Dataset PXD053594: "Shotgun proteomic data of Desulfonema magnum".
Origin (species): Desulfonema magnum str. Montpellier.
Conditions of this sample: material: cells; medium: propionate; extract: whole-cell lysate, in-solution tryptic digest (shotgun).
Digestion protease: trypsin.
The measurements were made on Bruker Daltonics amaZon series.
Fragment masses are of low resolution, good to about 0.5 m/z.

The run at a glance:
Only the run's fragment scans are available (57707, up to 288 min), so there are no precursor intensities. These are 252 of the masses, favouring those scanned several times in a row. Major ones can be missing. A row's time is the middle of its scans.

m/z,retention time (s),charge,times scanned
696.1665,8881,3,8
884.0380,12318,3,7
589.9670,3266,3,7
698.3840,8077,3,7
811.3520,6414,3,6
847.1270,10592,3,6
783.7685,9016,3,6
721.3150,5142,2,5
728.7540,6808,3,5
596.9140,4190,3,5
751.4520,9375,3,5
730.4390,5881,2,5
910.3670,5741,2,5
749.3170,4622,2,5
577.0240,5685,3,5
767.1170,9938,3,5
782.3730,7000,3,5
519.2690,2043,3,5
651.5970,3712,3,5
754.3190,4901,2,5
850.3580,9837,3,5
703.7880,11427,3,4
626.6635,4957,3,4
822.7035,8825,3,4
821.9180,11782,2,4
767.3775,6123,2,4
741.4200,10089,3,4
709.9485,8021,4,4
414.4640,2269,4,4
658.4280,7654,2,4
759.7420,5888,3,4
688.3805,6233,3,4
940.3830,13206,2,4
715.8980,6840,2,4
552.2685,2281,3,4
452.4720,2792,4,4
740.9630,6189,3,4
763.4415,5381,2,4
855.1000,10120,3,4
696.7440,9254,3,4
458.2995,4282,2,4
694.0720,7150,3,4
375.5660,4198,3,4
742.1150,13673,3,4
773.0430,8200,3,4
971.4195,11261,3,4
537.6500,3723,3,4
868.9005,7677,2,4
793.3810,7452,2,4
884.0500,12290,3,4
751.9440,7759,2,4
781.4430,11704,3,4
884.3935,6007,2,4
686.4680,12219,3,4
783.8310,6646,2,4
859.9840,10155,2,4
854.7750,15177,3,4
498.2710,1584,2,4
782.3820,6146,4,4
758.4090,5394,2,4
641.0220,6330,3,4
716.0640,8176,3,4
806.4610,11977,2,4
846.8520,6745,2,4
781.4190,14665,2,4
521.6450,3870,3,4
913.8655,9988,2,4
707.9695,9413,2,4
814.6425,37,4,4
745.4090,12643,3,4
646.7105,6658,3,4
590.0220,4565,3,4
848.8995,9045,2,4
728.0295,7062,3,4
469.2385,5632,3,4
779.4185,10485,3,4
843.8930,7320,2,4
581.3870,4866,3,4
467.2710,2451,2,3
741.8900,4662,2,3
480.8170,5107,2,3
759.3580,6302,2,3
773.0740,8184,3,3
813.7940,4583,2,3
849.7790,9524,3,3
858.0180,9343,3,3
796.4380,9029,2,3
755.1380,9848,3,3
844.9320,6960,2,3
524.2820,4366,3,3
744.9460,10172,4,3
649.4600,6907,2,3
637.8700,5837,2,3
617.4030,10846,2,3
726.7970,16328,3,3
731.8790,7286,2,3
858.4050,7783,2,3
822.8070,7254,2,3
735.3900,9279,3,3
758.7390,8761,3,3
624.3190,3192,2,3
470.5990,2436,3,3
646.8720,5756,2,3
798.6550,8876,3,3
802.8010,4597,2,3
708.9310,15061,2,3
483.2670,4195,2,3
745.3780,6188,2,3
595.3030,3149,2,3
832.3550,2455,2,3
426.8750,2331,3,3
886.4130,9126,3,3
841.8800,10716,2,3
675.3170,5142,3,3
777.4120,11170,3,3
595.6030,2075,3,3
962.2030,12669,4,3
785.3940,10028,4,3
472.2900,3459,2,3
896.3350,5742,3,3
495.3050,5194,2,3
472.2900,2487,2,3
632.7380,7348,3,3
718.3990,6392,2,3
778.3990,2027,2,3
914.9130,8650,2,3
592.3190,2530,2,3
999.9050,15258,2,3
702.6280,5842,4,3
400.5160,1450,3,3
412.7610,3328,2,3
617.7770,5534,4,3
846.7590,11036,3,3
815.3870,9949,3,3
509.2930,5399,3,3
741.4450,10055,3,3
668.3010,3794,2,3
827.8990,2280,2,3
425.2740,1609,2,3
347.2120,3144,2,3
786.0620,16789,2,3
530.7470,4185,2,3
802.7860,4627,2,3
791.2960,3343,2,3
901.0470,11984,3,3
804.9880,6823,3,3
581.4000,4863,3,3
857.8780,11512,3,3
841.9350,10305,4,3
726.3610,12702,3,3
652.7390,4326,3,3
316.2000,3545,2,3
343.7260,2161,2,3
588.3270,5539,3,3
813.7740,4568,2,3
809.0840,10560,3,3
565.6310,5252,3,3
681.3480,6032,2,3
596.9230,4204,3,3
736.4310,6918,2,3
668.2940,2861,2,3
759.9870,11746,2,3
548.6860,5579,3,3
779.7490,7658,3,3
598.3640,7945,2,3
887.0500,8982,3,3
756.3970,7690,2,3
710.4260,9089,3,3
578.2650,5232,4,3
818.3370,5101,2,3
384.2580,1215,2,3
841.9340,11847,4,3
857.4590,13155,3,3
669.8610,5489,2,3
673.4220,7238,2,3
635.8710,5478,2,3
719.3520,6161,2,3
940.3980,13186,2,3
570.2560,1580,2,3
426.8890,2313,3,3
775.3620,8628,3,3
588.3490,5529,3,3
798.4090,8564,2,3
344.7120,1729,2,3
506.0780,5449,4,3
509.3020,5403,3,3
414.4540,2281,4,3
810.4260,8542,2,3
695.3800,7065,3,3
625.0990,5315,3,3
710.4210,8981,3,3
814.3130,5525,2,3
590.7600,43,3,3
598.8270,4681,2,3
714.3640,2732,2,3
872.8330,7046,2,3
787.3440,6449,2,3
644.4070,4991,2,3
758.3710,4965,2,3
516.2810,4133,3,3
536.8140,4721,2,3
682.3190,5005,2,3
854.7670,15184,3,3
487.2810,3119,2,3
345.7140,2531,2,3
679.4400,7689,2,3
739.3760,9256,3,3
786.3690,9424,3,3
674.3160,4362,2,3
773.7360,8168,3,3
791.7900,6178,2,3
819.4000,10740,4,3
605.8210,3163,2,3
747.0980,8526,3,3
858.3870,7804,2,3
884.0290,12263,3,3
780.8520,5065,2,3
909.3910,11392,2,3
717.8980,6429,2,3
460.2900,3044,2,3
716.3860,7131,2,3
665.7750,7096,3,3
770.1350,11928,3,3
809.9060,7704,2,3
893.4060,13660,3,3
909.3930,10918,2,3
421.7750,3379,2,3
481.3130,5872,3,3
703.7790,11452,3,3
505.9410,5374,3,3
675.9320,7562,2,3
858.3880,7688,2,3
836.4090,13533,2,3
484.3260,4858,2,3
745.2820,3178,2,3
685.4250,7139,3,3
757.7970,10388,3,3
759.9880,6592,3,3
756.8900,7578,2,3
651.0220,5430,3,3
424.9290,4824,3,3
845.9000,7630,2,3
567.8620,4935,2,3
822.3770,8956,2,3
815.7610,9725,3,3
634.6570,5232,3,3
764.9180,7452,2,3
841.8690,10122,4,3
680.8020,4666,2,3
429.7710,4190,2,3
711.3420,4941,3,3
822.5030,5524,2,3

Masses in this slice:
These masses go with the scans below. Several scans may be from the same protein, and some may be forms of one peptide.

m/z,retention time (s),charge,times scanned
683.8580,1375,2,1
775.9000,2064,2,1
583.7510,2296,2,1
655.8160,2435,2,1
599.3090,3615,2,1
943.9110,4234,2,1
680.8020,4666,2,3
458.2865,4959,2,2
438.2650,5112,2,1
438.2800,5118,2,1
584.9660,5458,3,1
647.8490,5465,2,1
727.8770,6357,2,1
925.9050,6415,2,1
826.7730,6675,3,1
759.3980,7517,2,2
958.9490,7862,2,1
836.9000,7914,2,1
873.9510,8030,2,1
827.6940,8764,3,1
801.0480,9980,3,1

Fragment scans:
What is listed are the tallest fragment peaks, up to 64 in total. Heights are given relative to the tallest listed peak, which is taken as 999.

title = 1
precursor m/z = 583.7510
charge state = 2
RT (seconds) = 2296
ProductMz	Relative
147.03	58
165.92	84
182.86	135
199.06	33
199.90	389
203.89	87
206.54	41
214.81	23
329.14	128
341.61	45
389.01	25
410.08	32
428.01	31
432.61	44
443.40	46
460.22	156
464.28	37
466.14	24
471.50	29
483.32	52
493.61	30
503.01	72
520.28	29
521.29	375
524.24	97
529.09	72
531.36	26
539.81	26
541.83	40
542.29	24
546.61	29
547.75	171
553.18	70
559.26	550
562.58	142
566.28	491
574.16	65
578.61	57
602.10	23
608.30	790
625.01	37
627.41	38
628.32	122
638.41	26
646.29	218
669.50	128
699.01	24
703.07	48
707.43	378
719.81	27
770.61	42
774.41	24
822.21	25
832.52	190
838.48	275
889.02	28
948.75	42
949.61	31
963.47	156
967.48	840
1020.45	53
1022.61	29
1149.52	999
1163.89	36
Top candidate: AQEMVSGEMGK (prob. 99%)
Source protein: Nucleoid-associated protein dnm_020120 (dnm_020120, A0A975GLU4)
Interpreted peaks: 147.03 [y(1)+]; 464.28 [y(4)+]; 521.29 [y(5)+]; 608.30 [y(6)+]; 707.43 [y(7)+]; 838.48 [y(8)+]; 967.48 [y(9)+]; 329.14 [b(3)+]; 460.22 [b(4)+]; 559.26 [b(5)+]; 646.29 [b(6)+]; 832.52 [b(8)+]; 963.47 [b(9)+]; 1020.45 [b(10)+]; 542.29 [b(5)-NH3+]; 628.32 [b(6)-H2O+]; 531.36 [a(5)+]

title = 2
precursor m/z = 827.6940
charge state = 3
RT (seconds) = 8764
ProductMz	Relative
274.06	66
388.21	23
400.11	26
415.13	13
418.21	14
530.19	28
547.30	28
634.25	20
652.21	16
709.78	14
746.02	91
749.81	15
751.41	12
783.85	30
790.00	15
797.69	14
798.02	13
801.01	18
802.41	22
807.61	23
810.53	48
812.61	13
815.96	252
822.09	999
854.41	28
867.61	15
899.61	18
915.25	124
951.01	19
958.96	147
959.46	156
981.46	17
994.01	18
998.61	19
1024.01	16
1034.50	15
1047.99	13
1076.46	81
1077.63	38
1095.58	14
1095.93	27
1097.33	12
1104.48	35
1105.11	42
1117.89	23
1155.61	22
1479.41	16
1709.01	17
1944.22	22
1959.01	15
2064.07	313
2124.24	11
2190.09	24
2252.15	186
Top candidate: DNTSFSYTFDEIATDHTFDVR (prob. 90%)
Source protein: Bacterial repeat domain-containing protein (dnm_093440, A0A975BXQ6)
Interpreted peaks: 274.06 [y(2)+]; 915.25 [y(15)++]; 958.96 [y(16)++]; 2064.07 [y(17)+]; 1076.46 [y(18)++]; 2252.15 [y(19)+]; 854.41 [b(15)++]; 1104.48 [b(19)++]; 1117.89 [y(19)-H2O++]; 400.11 [b(4)-H2O+]; 547.30 [b(5)-H2O+]; 2190.09 [b(19)-H2O+]; 822.09 [prec-H2O+++]

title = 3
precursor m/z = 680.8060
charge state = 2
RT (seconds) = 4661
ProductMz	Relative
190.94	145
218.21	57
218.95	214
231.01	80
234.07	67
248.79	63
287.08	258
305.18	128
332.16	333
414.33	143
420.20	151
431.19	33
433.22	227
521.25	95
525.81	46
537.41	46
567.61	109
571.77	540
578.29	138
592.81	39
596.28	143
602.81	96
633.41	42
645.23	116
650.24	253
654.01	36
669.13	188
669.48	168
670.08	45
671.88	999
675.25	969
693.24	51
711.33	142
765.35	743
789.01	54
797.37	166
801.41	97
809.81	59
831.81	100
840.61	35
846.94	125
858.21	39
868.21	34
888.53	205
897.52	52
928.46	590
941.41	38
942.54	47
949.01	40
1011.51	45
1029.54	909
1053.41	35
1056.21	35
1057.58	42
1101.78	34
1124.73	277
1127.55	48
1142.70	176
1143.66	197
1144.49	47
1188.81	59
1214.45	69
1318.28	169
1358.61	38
Top candidate: FAITYDETDASK (prob. 99%)
Source protein: Bacterial repeat domain-containing protein (dnm_093440, A0A975BXQ6)
Interpreted peaks: 234.07 [y(2)+]; 305.18 [y(3)+]; 420.20 [y(4)+]; 521.25 [y(5)+]; 650.24 [y(6)+]; 765.35 [y(7)+]; 928.46 [y(8)+]; 1029.54 [y(9)+]; 1142.70 [y(10)+]; 571.77 [y(10)++]; 332.16 [b(3)+]; 433.22 [b(4)+]; 596.28 [b(5)+]; 711.33 [b(6)+]; 941.41 [b(8)+]; 1127.55 [b(10)+]; 1214.45 [b(11)+]; 287.08 [y(3)-H2O+]; 1011.51 [y(9)-H2O+]; 578.29 [b(5)-H2O+]; 693.24 [b(6)-H2O+]; 671.88 [prec-H2O++]

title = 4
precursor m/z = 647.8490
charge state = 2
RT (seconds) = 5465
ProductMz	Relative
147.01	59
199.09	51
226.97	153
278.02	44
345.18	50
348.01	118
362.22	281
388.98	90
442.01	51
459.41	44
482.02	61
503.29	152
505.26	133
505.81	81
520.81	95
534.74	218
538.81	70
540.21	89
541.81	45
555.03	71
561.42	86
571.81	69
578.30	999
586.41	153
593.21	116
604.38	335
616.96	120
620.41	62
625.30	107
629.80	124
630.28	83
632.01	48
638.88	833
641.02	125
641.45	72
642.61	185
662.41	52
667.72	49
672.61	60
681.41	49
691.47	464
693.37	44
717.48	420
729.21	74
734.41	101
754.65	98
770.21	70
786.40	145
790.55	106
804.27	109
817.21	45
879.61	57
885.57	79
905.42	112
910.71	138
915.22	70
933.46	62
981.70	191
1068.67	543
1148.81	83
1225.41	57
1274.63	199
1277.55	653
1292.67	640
Top candidate: ILYDVISENTK (prob. 99%)
Source protein: Formylmethanofuran dehydrogenase subunit E domain-containing protein (dnm_057670, A0A975BRF3)
Interpreted peaks: 147.01 [y(1)+]; 362.22 [y(3)+]; 578.30 [y(5)+]; 691.47 [y(6)+]; 790.55 [y(7)+]; 905.42 [y(8)+]; 1068.67 [y(9)+]; 534.74 [y(9)++]; 505.26 [b(4)+]; 604.38 [b(5)+]; 717.48 [b(6)+]; 933.46 [b(8)+]; 345.18 [y(3)-NH3+]; 586.41 [b(5)-H2O+]; 786.40 [b(7)-H2O+]; 199.09 [a(2)+]; 638.88 [prec-H2O++]

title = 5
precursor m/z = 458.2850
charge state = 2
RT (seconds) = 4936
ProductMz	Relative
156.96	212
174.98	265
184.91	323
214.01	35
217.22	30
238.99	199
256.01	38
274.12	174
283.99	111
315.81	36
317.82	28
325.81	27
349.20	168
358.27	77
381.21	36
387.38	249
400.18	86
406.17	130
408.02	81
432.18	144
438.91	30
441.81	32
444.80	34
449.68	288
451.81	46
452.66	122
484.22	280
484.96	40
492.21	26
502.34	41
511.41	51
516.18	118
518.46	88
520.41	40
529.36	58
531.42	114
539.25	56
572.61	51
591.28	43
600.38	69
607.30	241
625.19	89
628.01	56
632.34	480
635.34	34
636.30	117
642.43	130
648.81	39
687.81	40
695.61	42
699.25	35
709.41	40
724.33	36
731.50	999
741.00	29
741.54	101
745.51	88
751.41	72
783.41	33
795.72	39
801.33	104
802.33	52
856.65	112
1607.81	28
Top candidate: IAVNMLVR (prob. 99%)
Source protein: Ion-translocating oxidoreductase complex, subunit C (rnfC2, A0A975GSK6)
Interpreted peaks: 174.98 [y(1)+]; 274.12 [y(2)+]; 387.38 [y(3)+]; 518.46 [y(4)+]; 632.34 [y(5)+]; 731.50 [y(6)+]; 184.91 [b(2)+]; 283.99 [b(3)+]; 529.36 [b(5)+]; 642.43 [b(6)+]; 741.54 [b(7)+]; 381.21 [b(4)-NH3+]; 511.41 [b(5)-H2O+]; 625.19 [b(6)-NH3+]; 724.33 [b(7)-NH3+]; 156.96 [a(2)+ or y(1)-H2O+]

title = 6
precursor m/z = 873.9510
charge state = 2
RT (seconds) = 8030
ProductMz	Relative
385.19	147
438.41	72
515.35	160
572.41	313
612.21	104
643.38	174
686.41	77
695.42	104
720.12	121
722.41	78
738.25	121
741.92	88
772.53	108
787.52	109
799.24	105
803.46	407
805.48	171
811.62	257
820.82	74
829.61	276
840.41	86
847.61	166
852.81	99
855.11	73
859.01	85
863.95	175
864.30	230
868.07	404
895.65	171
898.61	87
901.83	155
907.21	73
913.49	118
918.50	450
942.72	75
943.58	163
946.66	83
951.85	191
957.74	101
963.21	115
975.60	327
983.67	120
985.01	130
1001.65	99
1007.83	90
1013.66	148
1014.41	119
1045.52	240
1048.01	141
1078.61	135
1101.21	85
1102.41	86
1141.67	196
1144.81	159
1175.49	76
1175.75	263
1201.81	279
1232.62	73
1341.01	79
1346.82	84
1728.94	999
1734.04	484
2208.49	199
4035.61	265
Top candidate: LYEVTQALGEAGINLR (prob. 99%)
Source protein: ACT domain-containing protein (dnm_025920, A0A975BJN9)
Interpreted peaks: 515.35 [y(4)+]; 572.41 [y(5)+]; 643.38 [y(6)+]; 772.53 [y(7)+]; 829.61 [y(8)+]; 942.72 [y(9)+]; 1013.66 [y(10)+]; 1141.67 [y(11)+]; 805.48 [b(7)+]; 918.50 [b(8)+]; 975.60 [b(9)+]; 1175.75 [b(11)+]; 1232.62 [b(12)+]; 385.19 [y(3)-NH3+]; 787.52 [b(7)-H2O+]

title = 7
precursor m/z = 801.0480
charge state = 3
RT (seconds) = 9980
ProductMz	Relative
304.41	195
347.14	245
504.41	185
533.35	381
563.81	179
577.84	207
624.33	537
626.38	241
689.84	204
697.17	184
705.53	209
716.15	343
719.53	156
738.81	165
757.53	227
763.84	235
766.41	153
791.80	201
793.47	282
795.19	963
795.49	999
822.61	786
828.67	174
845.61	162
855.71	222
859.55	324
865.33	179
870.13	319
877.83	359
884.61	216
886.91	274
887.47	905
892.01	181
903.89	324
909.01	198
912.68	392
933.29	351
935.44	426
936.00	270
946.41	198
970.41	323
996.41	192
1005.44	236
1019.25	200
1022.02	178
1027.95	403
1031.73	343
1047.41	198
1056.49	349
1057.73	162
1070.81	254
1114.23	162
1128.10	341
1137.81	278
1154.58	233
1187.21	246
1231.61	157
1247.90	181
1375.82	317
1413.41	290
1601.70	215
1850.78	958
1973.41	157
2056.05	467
Top candidate: AGNIC(cam)IQNPWPGAFQTIWGDR (prob. 90%)
Source protein: Acetate--CoA ligase (acsA1, A0A975BJM0)
Interpreted peaks: 347.14 [y(3)+]; 533.35 [y(4)+]; 624.33 [y(11)++]; 822.61 [y(14)++]; 886.91 [y(15)++]; 1154.58 [b(10)+]; 577.84 [b(10)++]; 626.38 [b(11)++]; 763.84 [b(14)++]; 935.44 [b(17)++]; 1027.95 [b(18)++]; 1056.49 [b(19)++]; 1114.23 [b(20)++]; 1005.44 [y(8)-NH3+]; 1019.25 [b(18)-H2O++]; 1047.41 [b(19)-H2O++]; 757.53 [b(7)+ or y(13)-NH3++]; 795.49 [prec-H2O+++]

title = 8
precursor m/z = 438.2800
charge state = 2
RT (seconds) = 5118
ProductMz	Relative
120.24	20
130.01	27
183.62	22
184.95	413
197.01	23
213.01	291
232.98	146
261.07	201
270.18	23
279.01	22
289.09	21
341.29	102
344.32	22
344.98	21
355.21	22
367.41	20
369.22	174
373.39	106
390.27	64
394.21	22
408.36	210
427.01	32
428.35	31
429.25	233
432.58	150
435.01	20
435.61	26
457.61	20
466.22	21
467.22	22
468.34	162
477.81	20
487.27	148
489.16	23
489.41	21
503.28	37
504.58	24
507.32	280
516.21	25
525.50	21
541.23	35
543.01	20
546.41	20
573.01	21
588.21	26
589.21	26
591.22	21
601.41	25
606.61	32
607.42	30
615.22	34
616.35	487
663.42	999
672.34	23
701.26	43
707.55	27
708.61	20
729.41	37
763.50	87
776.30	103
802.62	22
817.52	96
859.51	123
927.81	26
Top candidate: VLGVVGFGK (prob. 99%)
Source protein: D-3-phosphoglycerate dehydrogenase (serA2, A0A975GS90)
Interpreted peaks: 408.36 [y(4)+]; 507.32 [y(5)+]; 663.42 [y(7)+]; 213.01 [b(2)+]; 270.18 [b(3)+]; 369.22 [b(4)+]; 468.34 [b(5)+]; 672.34 [b(7)+]; 729.41 [b(8)+]; 130.01 [y(1)-NH3+]; 341.29 [a(4)+]; 429.25 [prec-H2O++]

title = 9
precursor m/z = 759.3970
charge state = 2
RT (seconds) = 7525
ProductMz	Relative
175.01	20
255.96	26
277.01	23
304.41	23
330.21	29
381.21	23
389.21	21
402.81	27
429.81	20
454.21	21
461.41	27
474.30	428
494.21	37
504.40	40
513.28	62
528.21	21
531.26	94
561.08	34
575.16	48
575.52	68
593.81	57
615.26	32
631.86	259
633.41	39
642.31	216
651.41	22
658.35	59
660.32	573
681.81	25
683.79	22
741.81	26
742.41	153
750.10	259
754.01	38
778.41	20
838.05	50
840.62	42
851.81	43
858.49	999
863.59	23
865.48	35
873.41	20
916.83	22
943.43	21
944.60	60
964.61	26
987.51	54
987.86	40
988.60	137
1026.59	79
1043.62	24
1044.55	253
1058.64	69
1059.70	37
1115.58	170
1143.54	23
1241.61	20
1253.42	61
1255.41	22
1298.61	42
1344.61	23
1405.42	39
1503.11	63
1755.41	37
Top candidate: VGVFGAEPWTPAMR (prob. 99%)
Source protein: Phenylacetate-coenzyme A ligase (dnm_055680, A0A975BPV6)
Interpreted peaks: 474.30 [y(4)+]; 858.49 [y(7)+]; 429.81 [y(7)++]; 987.51 [y(8)+]; 494.21 [y(8)++]; 1058.64 [y(9)+]; 1115.58 [y(10)+]; 631.86 [y(11)++]; 531.26 [b(6)+]; 660.32 [b(7)+]; 943.43 [b(9)+]; 1044.55 [b(10)+]; 1344.61 [y(12)-NH3+]; 513.28 [b(6)-H2O+]; 642.31 [b(7)-H2O+]; 1026.59 [b(10)-H2O+]; 750.10 [prec-H2O++]; 1059.70 [y(9)+ iso1]

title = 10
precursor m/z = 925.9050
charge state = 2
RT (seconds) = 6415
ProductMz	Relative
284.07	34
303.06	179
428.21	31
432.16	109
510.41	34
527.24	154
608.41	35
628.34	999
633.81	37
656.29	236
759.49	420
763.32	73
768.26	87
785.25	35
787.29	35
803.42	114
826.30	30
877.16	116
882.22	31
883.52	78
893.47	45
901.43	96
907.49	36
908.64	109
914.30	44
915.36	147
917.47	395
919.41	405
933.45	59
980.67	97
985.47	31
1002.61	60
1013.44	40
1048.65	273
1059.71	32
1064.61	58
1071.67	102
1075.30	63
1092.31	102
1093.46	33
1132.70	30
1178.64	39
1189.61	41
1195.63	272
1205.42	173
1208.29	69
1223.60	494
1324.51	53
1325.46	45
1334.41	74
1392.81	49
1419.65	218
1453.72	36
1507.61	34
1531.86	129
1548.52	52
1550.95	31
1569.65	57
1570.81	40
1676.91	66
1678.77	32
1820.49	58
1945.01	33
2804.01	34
Top candidate: PWNEEFEC(cam)MPVEQR (prob. 99%)
Source protein: Phenylacetate-coenzyme A ligase (dnm_055680, A0A975BPV6)
Interpreted peaks: 303.06 [y(2)+]; 432.16 [y(3)+]; 628.34 [y(5)+]; 759.49 [y(6)+]; 919.41 [y(7)+]; 1048.65 [y(8)+]; 1195.63 [y(9)+]; 1324.51 [y(10)+]; 1453.72 [y(11)+]; 877.16 [y(13)++]; 284.07 [b(2)+]; 527.24 [b(4)+]; 656.29 [b(5)+]; 803.42 [b(6)+]; 1092.31 [b(8)+]; 1223.60 [b(9)+]; 1419.65 [b(11)+]; 1548.52 [b(12)+]; 1676.91 [b(13)+]; 901.43 [y(7)-H2O+]; 1178.64 [y(9)-NH3+]; 510.41 [b(4)-NH3+]; 785.25 [b(6)-H2O+]; 914.30 [b(7)-H2O+]; 915.36 [b(7)-NH3+]; 1075.30 [b(8)-NH3+]; 1205.42 [b(9)-H2O+]; 1531.86 [b(12)-NH3+]; 1093.46 [b(8)+ iso1]; 1325.46 [y(10)+ iso1]

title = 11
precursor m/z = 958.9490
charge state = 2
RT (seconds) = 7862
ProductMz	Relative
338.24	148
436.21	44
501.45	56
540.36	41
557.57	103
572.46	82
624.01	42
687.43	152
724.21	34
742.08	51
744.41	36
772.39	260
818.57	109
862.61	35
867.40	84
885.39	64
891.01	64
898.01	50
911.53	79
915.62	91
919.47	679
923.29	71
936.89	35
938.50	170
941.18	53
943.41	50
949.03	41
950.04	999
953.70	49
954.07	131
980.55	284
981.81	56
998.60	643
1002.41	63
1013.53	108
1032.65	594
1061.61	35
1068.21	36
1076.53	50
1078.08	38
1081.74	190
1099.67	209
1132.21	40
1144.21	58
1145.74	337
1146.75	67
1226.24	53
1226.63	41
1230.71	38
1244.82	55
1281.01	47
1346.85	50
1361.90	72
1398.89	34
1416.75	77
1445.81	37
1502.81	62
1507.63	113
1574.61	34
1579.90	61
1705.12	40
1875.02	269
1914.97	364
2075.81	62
Top candidate: IVDSGSNVLITMDAYYR (prob. 99%)
Source protein: Acetate--CoA ligase (acsA1, A0A975BJM0)
Interpreted peaks: 338.24 [y(2)+]; 501.45 [y(3)+]; 572.46 [y(4)+]; 687.43 [y(5)+]; 818.57 [y(6)+]; 919.47 [y(7)+]; 1032.65 [y(8)+]; 1145.74 [y(9)+]; 1244.82 [y(10)+]; 1445.81 [y(12)+]; 1502.81 [y(13)+]; 772.39 [b(8)+]; 885.39 [b(9)+]; 998.60 [b(10)+]; 1099.67 [b(11)+]; 1230.71 [b(12)+]; 1416.75 [b(14)+]; 1579.90 [b(15)+]; 1226.63 [y(10)-H2O+]; 867.40 [b(9)-H2O+]; 980.55 [b(10)-H2O+]; 1081.74 [b(11)-H2O+]; 1398.89 [b(14)-H2O+]; 744.41 [a(8)+]; 950.04 [prec-H2O++]; 1146.75 [y(9)+ iso1]

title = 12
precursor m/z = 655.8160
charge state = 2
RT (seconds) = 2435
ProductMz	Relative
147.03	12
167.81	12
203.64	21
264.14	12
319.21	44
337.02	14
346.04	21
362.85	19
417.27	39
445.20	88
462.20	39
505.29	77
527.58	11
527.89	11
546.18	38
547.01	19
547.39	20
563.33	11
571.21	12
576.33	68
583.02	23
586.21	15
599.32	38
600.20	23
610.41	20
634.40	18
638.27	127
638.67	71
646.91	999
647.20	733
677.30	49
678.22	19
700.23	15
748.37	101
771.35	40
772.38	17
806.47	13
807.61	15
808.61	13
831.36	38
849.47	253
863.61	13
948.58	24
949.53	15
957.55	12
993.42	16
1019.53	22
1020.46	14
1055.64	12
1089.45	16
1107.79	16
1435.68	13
Top candidate: QYAVTATAGEN(deam)GK (prob. 98%)
Source protein: Bacterial repeat domain-containing protein (dnm_093440, A0A975BXQ6)
Interpreted peaks: 319.21 [y(3)+]; 505.29 [y(5)+]; 576.33 [y(6)+]; 677.30 [y(7)+]; 748.37 [y(8)+]; 849.47 [y(9)+]; 948.58 [y(10)+]; 1019.53 [y(11)+]; 462.20 [b(4)+]; 563.33 [b(5)+]; 634.40 [b(6)+]; 806.47 [b(8)+]; 831.36 [y(9)-H2O+]; 346.04 [b(3)-NH3+]; 445.20 [b(4)-NH3+]; 546.18 [b(5)-NH3+]; 646.91 [prec-H2O++]; 678.22 [y(7)+ iso1]; 949.53 [y(10)+ iso1]; 1020.46 [y(11)+ iso1]

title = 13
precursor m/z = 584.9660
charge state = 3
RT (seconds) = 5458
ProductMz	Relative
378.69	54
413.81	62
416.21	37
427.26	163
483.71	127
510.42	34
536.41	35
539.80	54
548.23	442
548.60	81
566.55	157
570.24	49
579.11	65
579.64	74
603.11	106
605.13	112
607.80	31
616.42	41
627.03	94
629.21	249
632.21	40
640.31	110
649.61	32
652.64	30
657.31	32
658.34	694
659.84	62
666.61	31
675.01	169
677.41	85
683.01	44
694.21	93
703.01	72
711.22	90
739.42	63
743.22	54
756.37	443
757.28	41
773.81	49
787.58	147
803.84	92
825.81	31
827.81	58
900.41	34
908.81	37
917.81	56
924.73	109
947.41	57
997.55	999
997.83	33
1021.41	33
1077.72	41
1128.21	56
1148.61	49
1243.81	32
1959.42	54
Top candidate: HMTTVGEPIEPEVWK (prob. 99%)
Source protein: Acetate--CoA ligase (acsA1, A0A975BJM0)
Interpreted peaks: 658.34 [y(5)+]; 787.58 [y(6)+]; 900.41 [y(7)+]; 997.55 [y(8)+]; 570.24 [b(5)+]; 756.37 [b(7)+]; 378.69 [b(7)++]; 427.26 [b(8)++]; 483.71 [b(9)++]; 548.23 [b(10)++]; 711.22 [b(13)++]; 803.84 [b(14)++]; 640.31 [y(5)-H2O+]; 579.11 [prec-H2O+++]; 757.28 [b(7)+ iso1]

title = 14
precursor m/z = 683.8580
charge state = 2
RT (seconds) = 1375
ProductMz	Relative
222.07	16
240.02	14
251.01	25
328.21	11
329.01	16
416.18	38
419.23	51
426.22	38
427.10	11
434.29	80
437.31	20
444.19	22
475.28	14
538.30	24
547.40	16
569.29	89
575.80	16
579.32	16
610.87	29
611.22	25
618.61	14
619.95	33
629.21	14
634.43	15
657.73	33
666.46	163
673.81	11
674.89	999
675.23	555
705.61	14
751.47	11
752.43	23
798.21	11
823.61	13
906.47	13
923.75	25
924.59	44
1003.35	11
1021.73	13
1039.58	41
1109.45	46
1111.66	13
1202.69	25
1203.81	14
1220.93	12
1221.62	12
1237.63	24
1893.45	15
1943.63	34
Top candidate: EKADTAFEEAKK (prob. 99%)
Source protein: Acetate--CoA ligase (acsA1, A0A975BJM0)
Interpreted peaks: 475.28 [y(4)+]; 1109.45 [y(10)+]; 1237.63 [y(11)+]; 444.19 [b(4)+]; 426.22 [b(4)-H2O+]; 1202.69 [b(11)-H2O+]; 416.18 [a(4)+]; 674.89 [prec-H2O++]; 1203.81 [b(11)-H2O+ iso1]

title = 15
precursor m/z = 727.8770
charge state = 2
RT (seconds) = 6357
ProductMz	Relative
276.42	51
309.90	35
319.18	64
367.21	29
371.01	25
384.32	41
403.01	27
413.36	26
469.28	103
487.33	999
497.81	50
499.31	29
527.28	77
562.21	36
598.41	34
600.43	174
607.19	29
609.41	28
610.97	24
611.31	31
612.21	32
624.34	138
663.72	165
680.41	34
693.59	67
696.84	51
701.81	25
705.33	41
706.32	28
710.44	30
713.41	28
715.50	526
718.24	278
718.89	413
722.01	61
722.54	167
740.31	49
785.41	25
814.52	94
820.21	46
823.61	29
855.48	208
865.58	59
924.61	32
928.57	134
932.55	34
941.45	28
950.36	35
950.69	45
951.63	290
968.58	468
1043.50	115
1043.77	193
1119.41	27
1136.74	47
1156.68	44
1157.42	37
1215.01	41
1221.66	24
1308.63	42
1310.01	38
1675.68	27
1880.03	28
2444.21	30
Top candidate: AGIGLDNVDIPAATK (prob. 99%)
Source protein: D-3-phosphoglycerate dehydrogenase (serA2, A0A975GS90)
Interpreted peaks: 319.18 [y(3)+]; 487.33 [y(5)+]; 600.43 [y(6)+]; 715.50 [y(7)+]; 814.52 [y(8)+]; 928.57 [y(9)+]; 1043.77 [y(10)+]; 1156.68 [y(11)+]; 663.72 [y(13)++]; 527.28 [b(6)+]; 740.31 [b(8)+]; 855.48 [b(9)+]; 968.58 [b(10)+]; 1136.74 [b(12)+]; 1308.63 [b(14)+]; 469.28 [y(5)-H2O+]; 598.41 [y(12)-H2O++]; 624.34 [b(7)-NH3+]; 722.54 [b(8)-H2O+]; 951.63 [b(10)-NH3+]; 384.32 [a(5)+]; 499.31 [a(6)+]; 718.89 [prec-H2O++]

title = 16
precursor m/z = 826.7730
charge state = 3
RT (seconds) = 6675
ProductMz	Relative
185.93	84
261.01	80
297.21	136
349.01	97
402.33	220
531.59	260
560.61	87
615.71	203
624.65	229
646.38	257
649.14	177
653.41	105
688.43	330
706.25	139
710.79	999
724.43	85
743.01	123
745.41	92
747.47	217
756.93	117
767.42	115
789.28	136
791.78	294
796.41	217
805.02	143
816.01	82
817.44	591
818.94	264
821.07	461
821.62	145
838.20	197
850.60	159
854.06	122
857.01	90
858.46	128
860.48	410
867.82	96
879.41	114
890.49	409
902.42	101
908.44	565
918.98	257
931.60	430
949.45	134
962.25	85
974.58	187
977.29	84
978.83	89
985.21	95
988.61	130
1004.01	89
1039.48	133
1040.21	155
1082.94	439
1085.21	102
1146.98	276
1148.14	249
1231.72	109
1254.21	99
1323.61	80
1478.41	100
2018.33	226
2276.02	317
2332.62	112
Top candidate: GKEPDLYVSLKPGFEATDELAAK (prob. 99%)
Source protein: Acetate--CoA ligase (acsA1, A0A975BJM0)
Interpreted peaks: 402.33 [y(4)+]; 531.59 [y(5)+]; 646.38 [y(6)+]; 747.47 [y(7)+]; 624.65 [y(12)++]; 688.43 [y(13)++]; 745.41 [y(14)++]; 789.28 [y(15)++]; 1082.94 [y(20)++]; 1146.98 [y(21)++]; 185.93 [b(2)+]; 902.42 [b(8)+]; 974.58 [b(18)++]; 1039.48 [b(19)++]; 1231.72 [y(12)-NH3+]; 297.21 [b(3)-H2O+]; 615.71 [b(11)++ or y(12)-H2O++]; 908.44 [b(17)-H2O++ or b(17)-NH3++]; 821.07 [prec-H2O+++]

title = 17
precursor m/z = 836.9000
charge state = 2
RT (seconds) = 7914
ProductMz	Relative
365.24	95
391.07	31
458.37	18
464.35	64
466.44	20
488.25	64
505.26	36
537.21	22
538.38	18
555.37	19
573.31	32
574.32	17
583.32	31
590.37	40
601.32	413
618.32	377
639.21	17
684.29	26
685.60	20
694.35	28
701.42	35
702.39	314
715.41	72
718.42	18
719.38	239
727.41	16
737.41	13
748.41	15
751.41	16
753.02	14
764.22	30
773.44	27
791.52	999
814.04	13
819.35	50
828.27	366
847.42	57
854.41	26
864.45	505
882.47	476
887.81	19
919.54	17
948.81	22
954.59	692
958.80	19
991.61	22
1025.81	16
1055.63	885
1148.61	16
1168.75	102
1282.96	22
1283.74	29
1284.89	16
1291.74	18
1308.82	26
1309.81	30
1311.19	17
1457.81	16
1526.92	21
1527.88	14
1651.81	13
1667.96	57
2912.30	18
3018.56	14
Top candidate: GADFNITYPTEVFAK (prob. 99%)
Source protein: Bacterial repeat domain-containing protein (dnm_093440, A0A975BXQ6)
Interpreted peaks: 365.24 [y(3)+]; 464.35 [y(4)+]; 694.35 [y(6)+]; 791.52 [y(7)+]; 954.59 [y(8)+]; 1055.63 [y(9)+]; 1168.75 [y(10)+]; 715.41 [y(12)++]; 391.07 [b(4)+]; 505.26 [b(5)+]; 618.32 [b(6)+]; 719.38 [b(7)+]; 882.47 [b(8)+]; 1308.82 [b(12)+]; 773.44 [y(7)-H2O+]; 488.25 [b(5)-NH3+]; 601.32 [b(6)-NH3+]; 701.42 [b(7)-H2O+]; 702.39 [b(7)-NH3+]; 864.45 [b(8)-H2O+]; 1291.74 [b(12)-NH3+]; 590.37 [a(6)+]; 854.41 [a(8)+]; 828.27 [prec-H2O++]

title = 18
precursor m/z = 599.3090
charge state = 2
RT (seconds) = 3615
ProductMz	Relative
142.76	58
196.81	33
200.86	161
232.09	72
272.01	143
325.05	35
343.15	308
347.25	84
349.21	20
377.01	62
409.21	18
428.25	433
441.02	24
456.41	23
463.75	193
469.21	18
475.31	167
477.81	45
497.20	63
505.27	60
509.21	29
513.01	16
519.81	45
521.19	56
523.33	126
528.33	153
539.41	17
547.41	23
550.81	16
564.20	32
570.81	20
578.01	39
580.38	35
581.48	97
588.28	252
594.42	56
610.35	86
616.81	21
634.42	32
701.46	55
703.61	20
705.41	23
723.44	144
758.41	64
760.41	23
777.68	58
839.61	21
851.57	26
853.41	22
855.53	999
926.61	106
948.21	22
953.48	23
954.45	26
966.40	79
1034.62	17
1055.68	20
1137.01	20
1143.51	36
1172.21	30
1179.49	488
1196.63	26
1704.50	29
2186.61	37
Top candidate: AAEAPGLLQDGR (prob. 99%)
Source protein: TRAP transporter, receptor protein (dnm_038020, A0A975GNH2)
Interpreted peaks: 232.09 [y(2)+]; 347.25 [y(3)+]; 475.31 [y(4)+]; 588.28 [y(5)+]; 701.46 [y(6)+]; 758.41 [y(7)+]; 855.53 [y(8)+]; 428.25 [y(8)++]; 926.61 [y(9)+]; 463.75 [y(9)++]; 1055.68 [y(10)+]; 528.33 [y(10)++]; 272.01 [b(3)+]; 343.15 [b(4)+]; 497.20 [b(6)+]; 610.35 [b(7)+]; 723.44 [b(8)+]; 851.57 [b(9)+]; 966.40 [b(10)+]; 325.05 [b(4)-H2O+]; 705.41 [b(8)-H2O+]

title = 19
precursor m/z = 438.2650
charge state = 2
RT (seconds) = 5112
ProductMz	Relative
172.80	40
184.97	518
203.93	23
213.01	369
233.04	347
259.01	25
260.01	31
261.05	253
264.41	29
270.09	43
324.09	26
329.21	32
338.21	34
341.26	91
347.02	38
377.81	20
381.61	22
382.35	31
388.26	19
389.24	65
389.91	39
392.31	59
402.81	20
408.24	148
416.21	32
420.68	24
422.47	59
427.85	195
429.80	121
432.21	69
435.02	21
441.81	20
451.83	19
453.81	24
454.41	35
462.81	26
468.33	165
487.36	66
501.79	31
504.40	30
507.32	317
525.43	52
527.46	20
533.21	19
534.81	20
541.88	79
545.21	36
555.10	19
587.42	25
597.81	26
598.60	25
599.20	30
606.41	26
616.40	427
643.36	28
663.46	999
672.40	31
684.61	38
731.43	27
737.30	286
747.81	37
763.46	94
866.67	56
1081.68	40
The same precursor as scan 8 and at about the same time. The peaks in common include scan 8's b(2)+, b(3)+, b(5)+, b(7)+, y(4)+, y(5)+ and y(7)+.
Top candidate: VLGVVGFGK (prob. 99%)
Source protein: D-3-phosphoglycerate dehydrogenase (serA2, A0A975GS90)
Interpreted peaks: 408.24 [y(4)+]; 507.32 [y(5)+]; 606.41 [y(6)+]; 663.46 [y(7)+]; 213.01 [b(2)+]; 270.09 [b(3)+]; 468.33 [b(5)+]; 525.43 [b(6)+]; 672.40 [b(7)+]; 184.97 [a(2)+]; 341.26 [a(4)+]

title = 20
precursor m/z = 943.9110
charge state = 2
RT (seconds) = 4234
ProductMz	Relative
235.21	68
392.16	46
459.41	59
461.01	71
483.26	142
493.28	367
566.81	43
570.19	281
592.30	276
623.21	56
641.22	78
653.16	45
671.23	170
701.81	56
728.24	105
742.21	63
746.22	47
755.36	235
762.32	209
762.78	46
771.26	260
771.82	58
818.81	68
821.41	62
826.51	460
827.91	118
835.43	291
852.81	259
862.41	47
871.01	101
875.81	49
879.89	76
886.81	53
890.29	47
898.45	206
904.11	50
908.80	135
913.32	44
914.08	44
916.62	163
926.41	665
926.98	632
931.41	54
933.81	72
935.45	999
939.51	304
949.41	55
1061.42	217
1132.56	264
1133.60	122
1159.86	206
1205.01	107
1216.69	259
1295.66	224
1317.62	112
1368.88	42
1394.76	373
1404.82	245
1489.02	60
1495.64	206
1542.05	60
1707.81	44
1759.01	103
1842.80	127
Top candidate: GC(cam)QHSTGGYLAYVTGTSK (prob. 99%)
Source protein: Acetate--CoA ligase (acsA1, A0A975BJM0)
Interpreted peaks: 392.16 [y(4)+]; 493.28 [y(5)+]; 592.30 [y(6)+]; 755.36 [y(7)+]; 826.51 [y(8)+]; 939.51 [y(9)+]; 1159.86 [y(11)+]; 1216.69 [y(12)+]; 1317.62 [y(13)+]; 1404.82 [y(14)+]; 771.26 [y(15)++]; 835.43 [y(16)++]; 483.26 [b(4)+]; 570.19 [b(5)+]; 671.23 [b(6)+]; 728.24 [b(7)+]; 1061.42 [b(10)+]; 1132.56 [b(11)+]; 566.81 [b(11)++]; 1295.66 [b(12)+]; 1394.76 [b(13)+]; 1495.64 [b(14)+]; 871.01 [b(17)++]; 762.32 [y(15)-H2O++]; 653.16 [b(6)-H2O+]; 931.41 [b(9)-NH3+]; 1133.60 [b(11)+ iso1]

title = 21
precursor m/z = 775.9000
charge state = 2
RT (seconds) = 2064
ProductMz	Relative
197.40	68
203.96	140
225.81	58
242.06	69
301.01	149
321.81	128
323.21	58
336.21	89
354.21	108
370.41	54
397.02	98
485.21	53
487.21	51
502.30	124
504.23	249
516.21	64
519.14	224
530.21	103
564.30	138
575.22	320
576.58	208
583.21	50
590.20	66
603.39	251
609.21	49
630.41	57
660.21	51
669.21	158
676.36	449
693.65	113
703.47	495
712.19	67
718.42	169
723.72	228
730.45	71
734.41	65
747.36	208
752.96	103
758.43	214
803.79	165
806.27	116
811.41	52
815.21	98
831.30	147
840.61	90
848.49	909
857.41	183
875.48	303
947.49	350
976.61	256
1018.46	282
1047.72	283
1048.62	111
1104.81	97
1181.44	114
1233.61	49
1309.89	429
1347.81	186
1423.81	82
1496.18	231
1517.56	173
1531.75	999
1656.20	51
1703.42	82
Top candidate: IKQYAVTATAGENGK (prob. 99%)
Source protein: Bacterial repeat domain-containing protein (dnm_093440, A0A975BXQ6)
Interpreted peaks: 504.23 [y(5)+]; 575.22 [y(6)+]; 676.36 [y(7)+]; 747.36 [y(8)+]; 848.49 [y(9)+]; 947.49 [y(10)+]; 1018.46 [y(11)+]; 1309.89 [y(13)+]; 370.41 [b(3)+]; 703.47 [b(6)+]; 875.48 [b(8)+]; 976.61 [b(9)+]; 1047.72 [b(10)+]; 1233.61 [b(12)+]; 1347.81 [b(13)+]; 487.21 [y(5)-NH3+]; 730.45 [y(8)-NH3+]; 516.21 [b(4)-NH3+]; 1048.62 [b(10)+ iso1]

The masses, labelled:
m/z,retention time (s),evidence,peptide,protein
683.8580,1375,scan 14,EKADTAFEEAKK,acsA1
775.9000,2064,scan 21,IKQYAVTATAGENGK,Bacterial repeat domain-containing protein (A0A975BXQ6)
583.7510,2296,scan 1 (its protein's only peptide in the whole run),AQEMVSGEMGK,Nucleoid-associated protein dnm_020120 (A0A975GLU4) (rests on one peptide)
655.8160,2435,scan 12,QYAVTATAGEN(deam)GK,Bacterial repeat domain-containing protein (A0A975BXQ6)
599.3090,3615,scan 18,AAEAPGLLQDGR,"TRAP transporter, receptor protein (A0A975GNH2)"
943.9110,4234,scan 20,GC(cam)QHSTGGYLAYVTGTSK,acsA1
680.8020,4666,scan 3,FAITYDETDASK,Bacterial repeat domain-containing protein (A0A975BXQ6)
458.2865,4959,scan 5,IAVNMLVR,rnfC2
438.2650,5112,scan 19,VLGVVGFGK,serA2
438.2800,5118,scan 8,VLGVVGFGK,serA2
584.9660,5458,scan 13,HMTTVGEPIEPEVWK,acsA1
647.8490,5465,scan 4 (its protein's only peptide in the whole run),ILYDVISENTK,Formylmethanofuran dehydrogenase subunit E domain-containing protein (A0A975BRF3) (rests on one peptide)
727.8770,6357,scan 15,AGIGLDNVDIPAATK,serA2
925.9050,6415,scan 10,PWNEEFEC(cam)MPVEQR,Phenylacetate-coenzyme A ligase (A0A975BPV6)
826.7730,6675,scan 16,GKEPDLYVSLKPGFEATDELAAK,acsA1
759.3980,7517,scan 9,VGVFGAEPWTPAMR,Phenylacetate-coenzyme A ligase (A0A975BPV6)
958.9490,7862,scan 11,IVDSGSNVLITMDAYYR,acsA1
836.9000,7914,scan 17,GADFNITYPTEVFAK,Bacterial repeat domain-containing protein (A0A975BXQ6)
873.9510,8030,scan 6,LYEVTQALGEAGINLR,ACT domain-containing protein (A0A975BJN9)
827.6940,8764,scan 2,DNTSFSYTFDEIATDHTFDVR,Bacterial repeat domain-containing protein (A0A975BXQ6)
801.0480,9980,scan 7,AGNIC(cam)IQNPWPGAFQTIWGDR,acsA1

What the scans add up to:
- Scans 2, 3, 12, 17 and 21: 5 peptides of Bacterial repeat domain-containing protein (dnm_093440, A0A975BXQ6). These scans cover residues 66-80, 141-152, 341-355 and 488-508 of its 700 residues.
- Scans 7, 11, 13, 14, 16 and 20: 6 peptides of Acetate--CoA ligase (acsA1, A0A975BJM0). These scans cover residues 189-205, 214-225, 294-311, 402-416, 483-503 and 588-610 of its 677 residues.
- Scans 8, 15 and 19: 2 peptides of D-3-phosphoglycerate dehydrogenase (serA2, A0A975GS90). These scans cover residues 71-85 and 142-150 of its 526 residues.
- Scans 9 and 10: 2 peptides of Phenylacetate-coenzyme A ligase (dnm_055680, A0A975BPV6). These scans cover residues 2-15 and 206-219 of its 433 residues.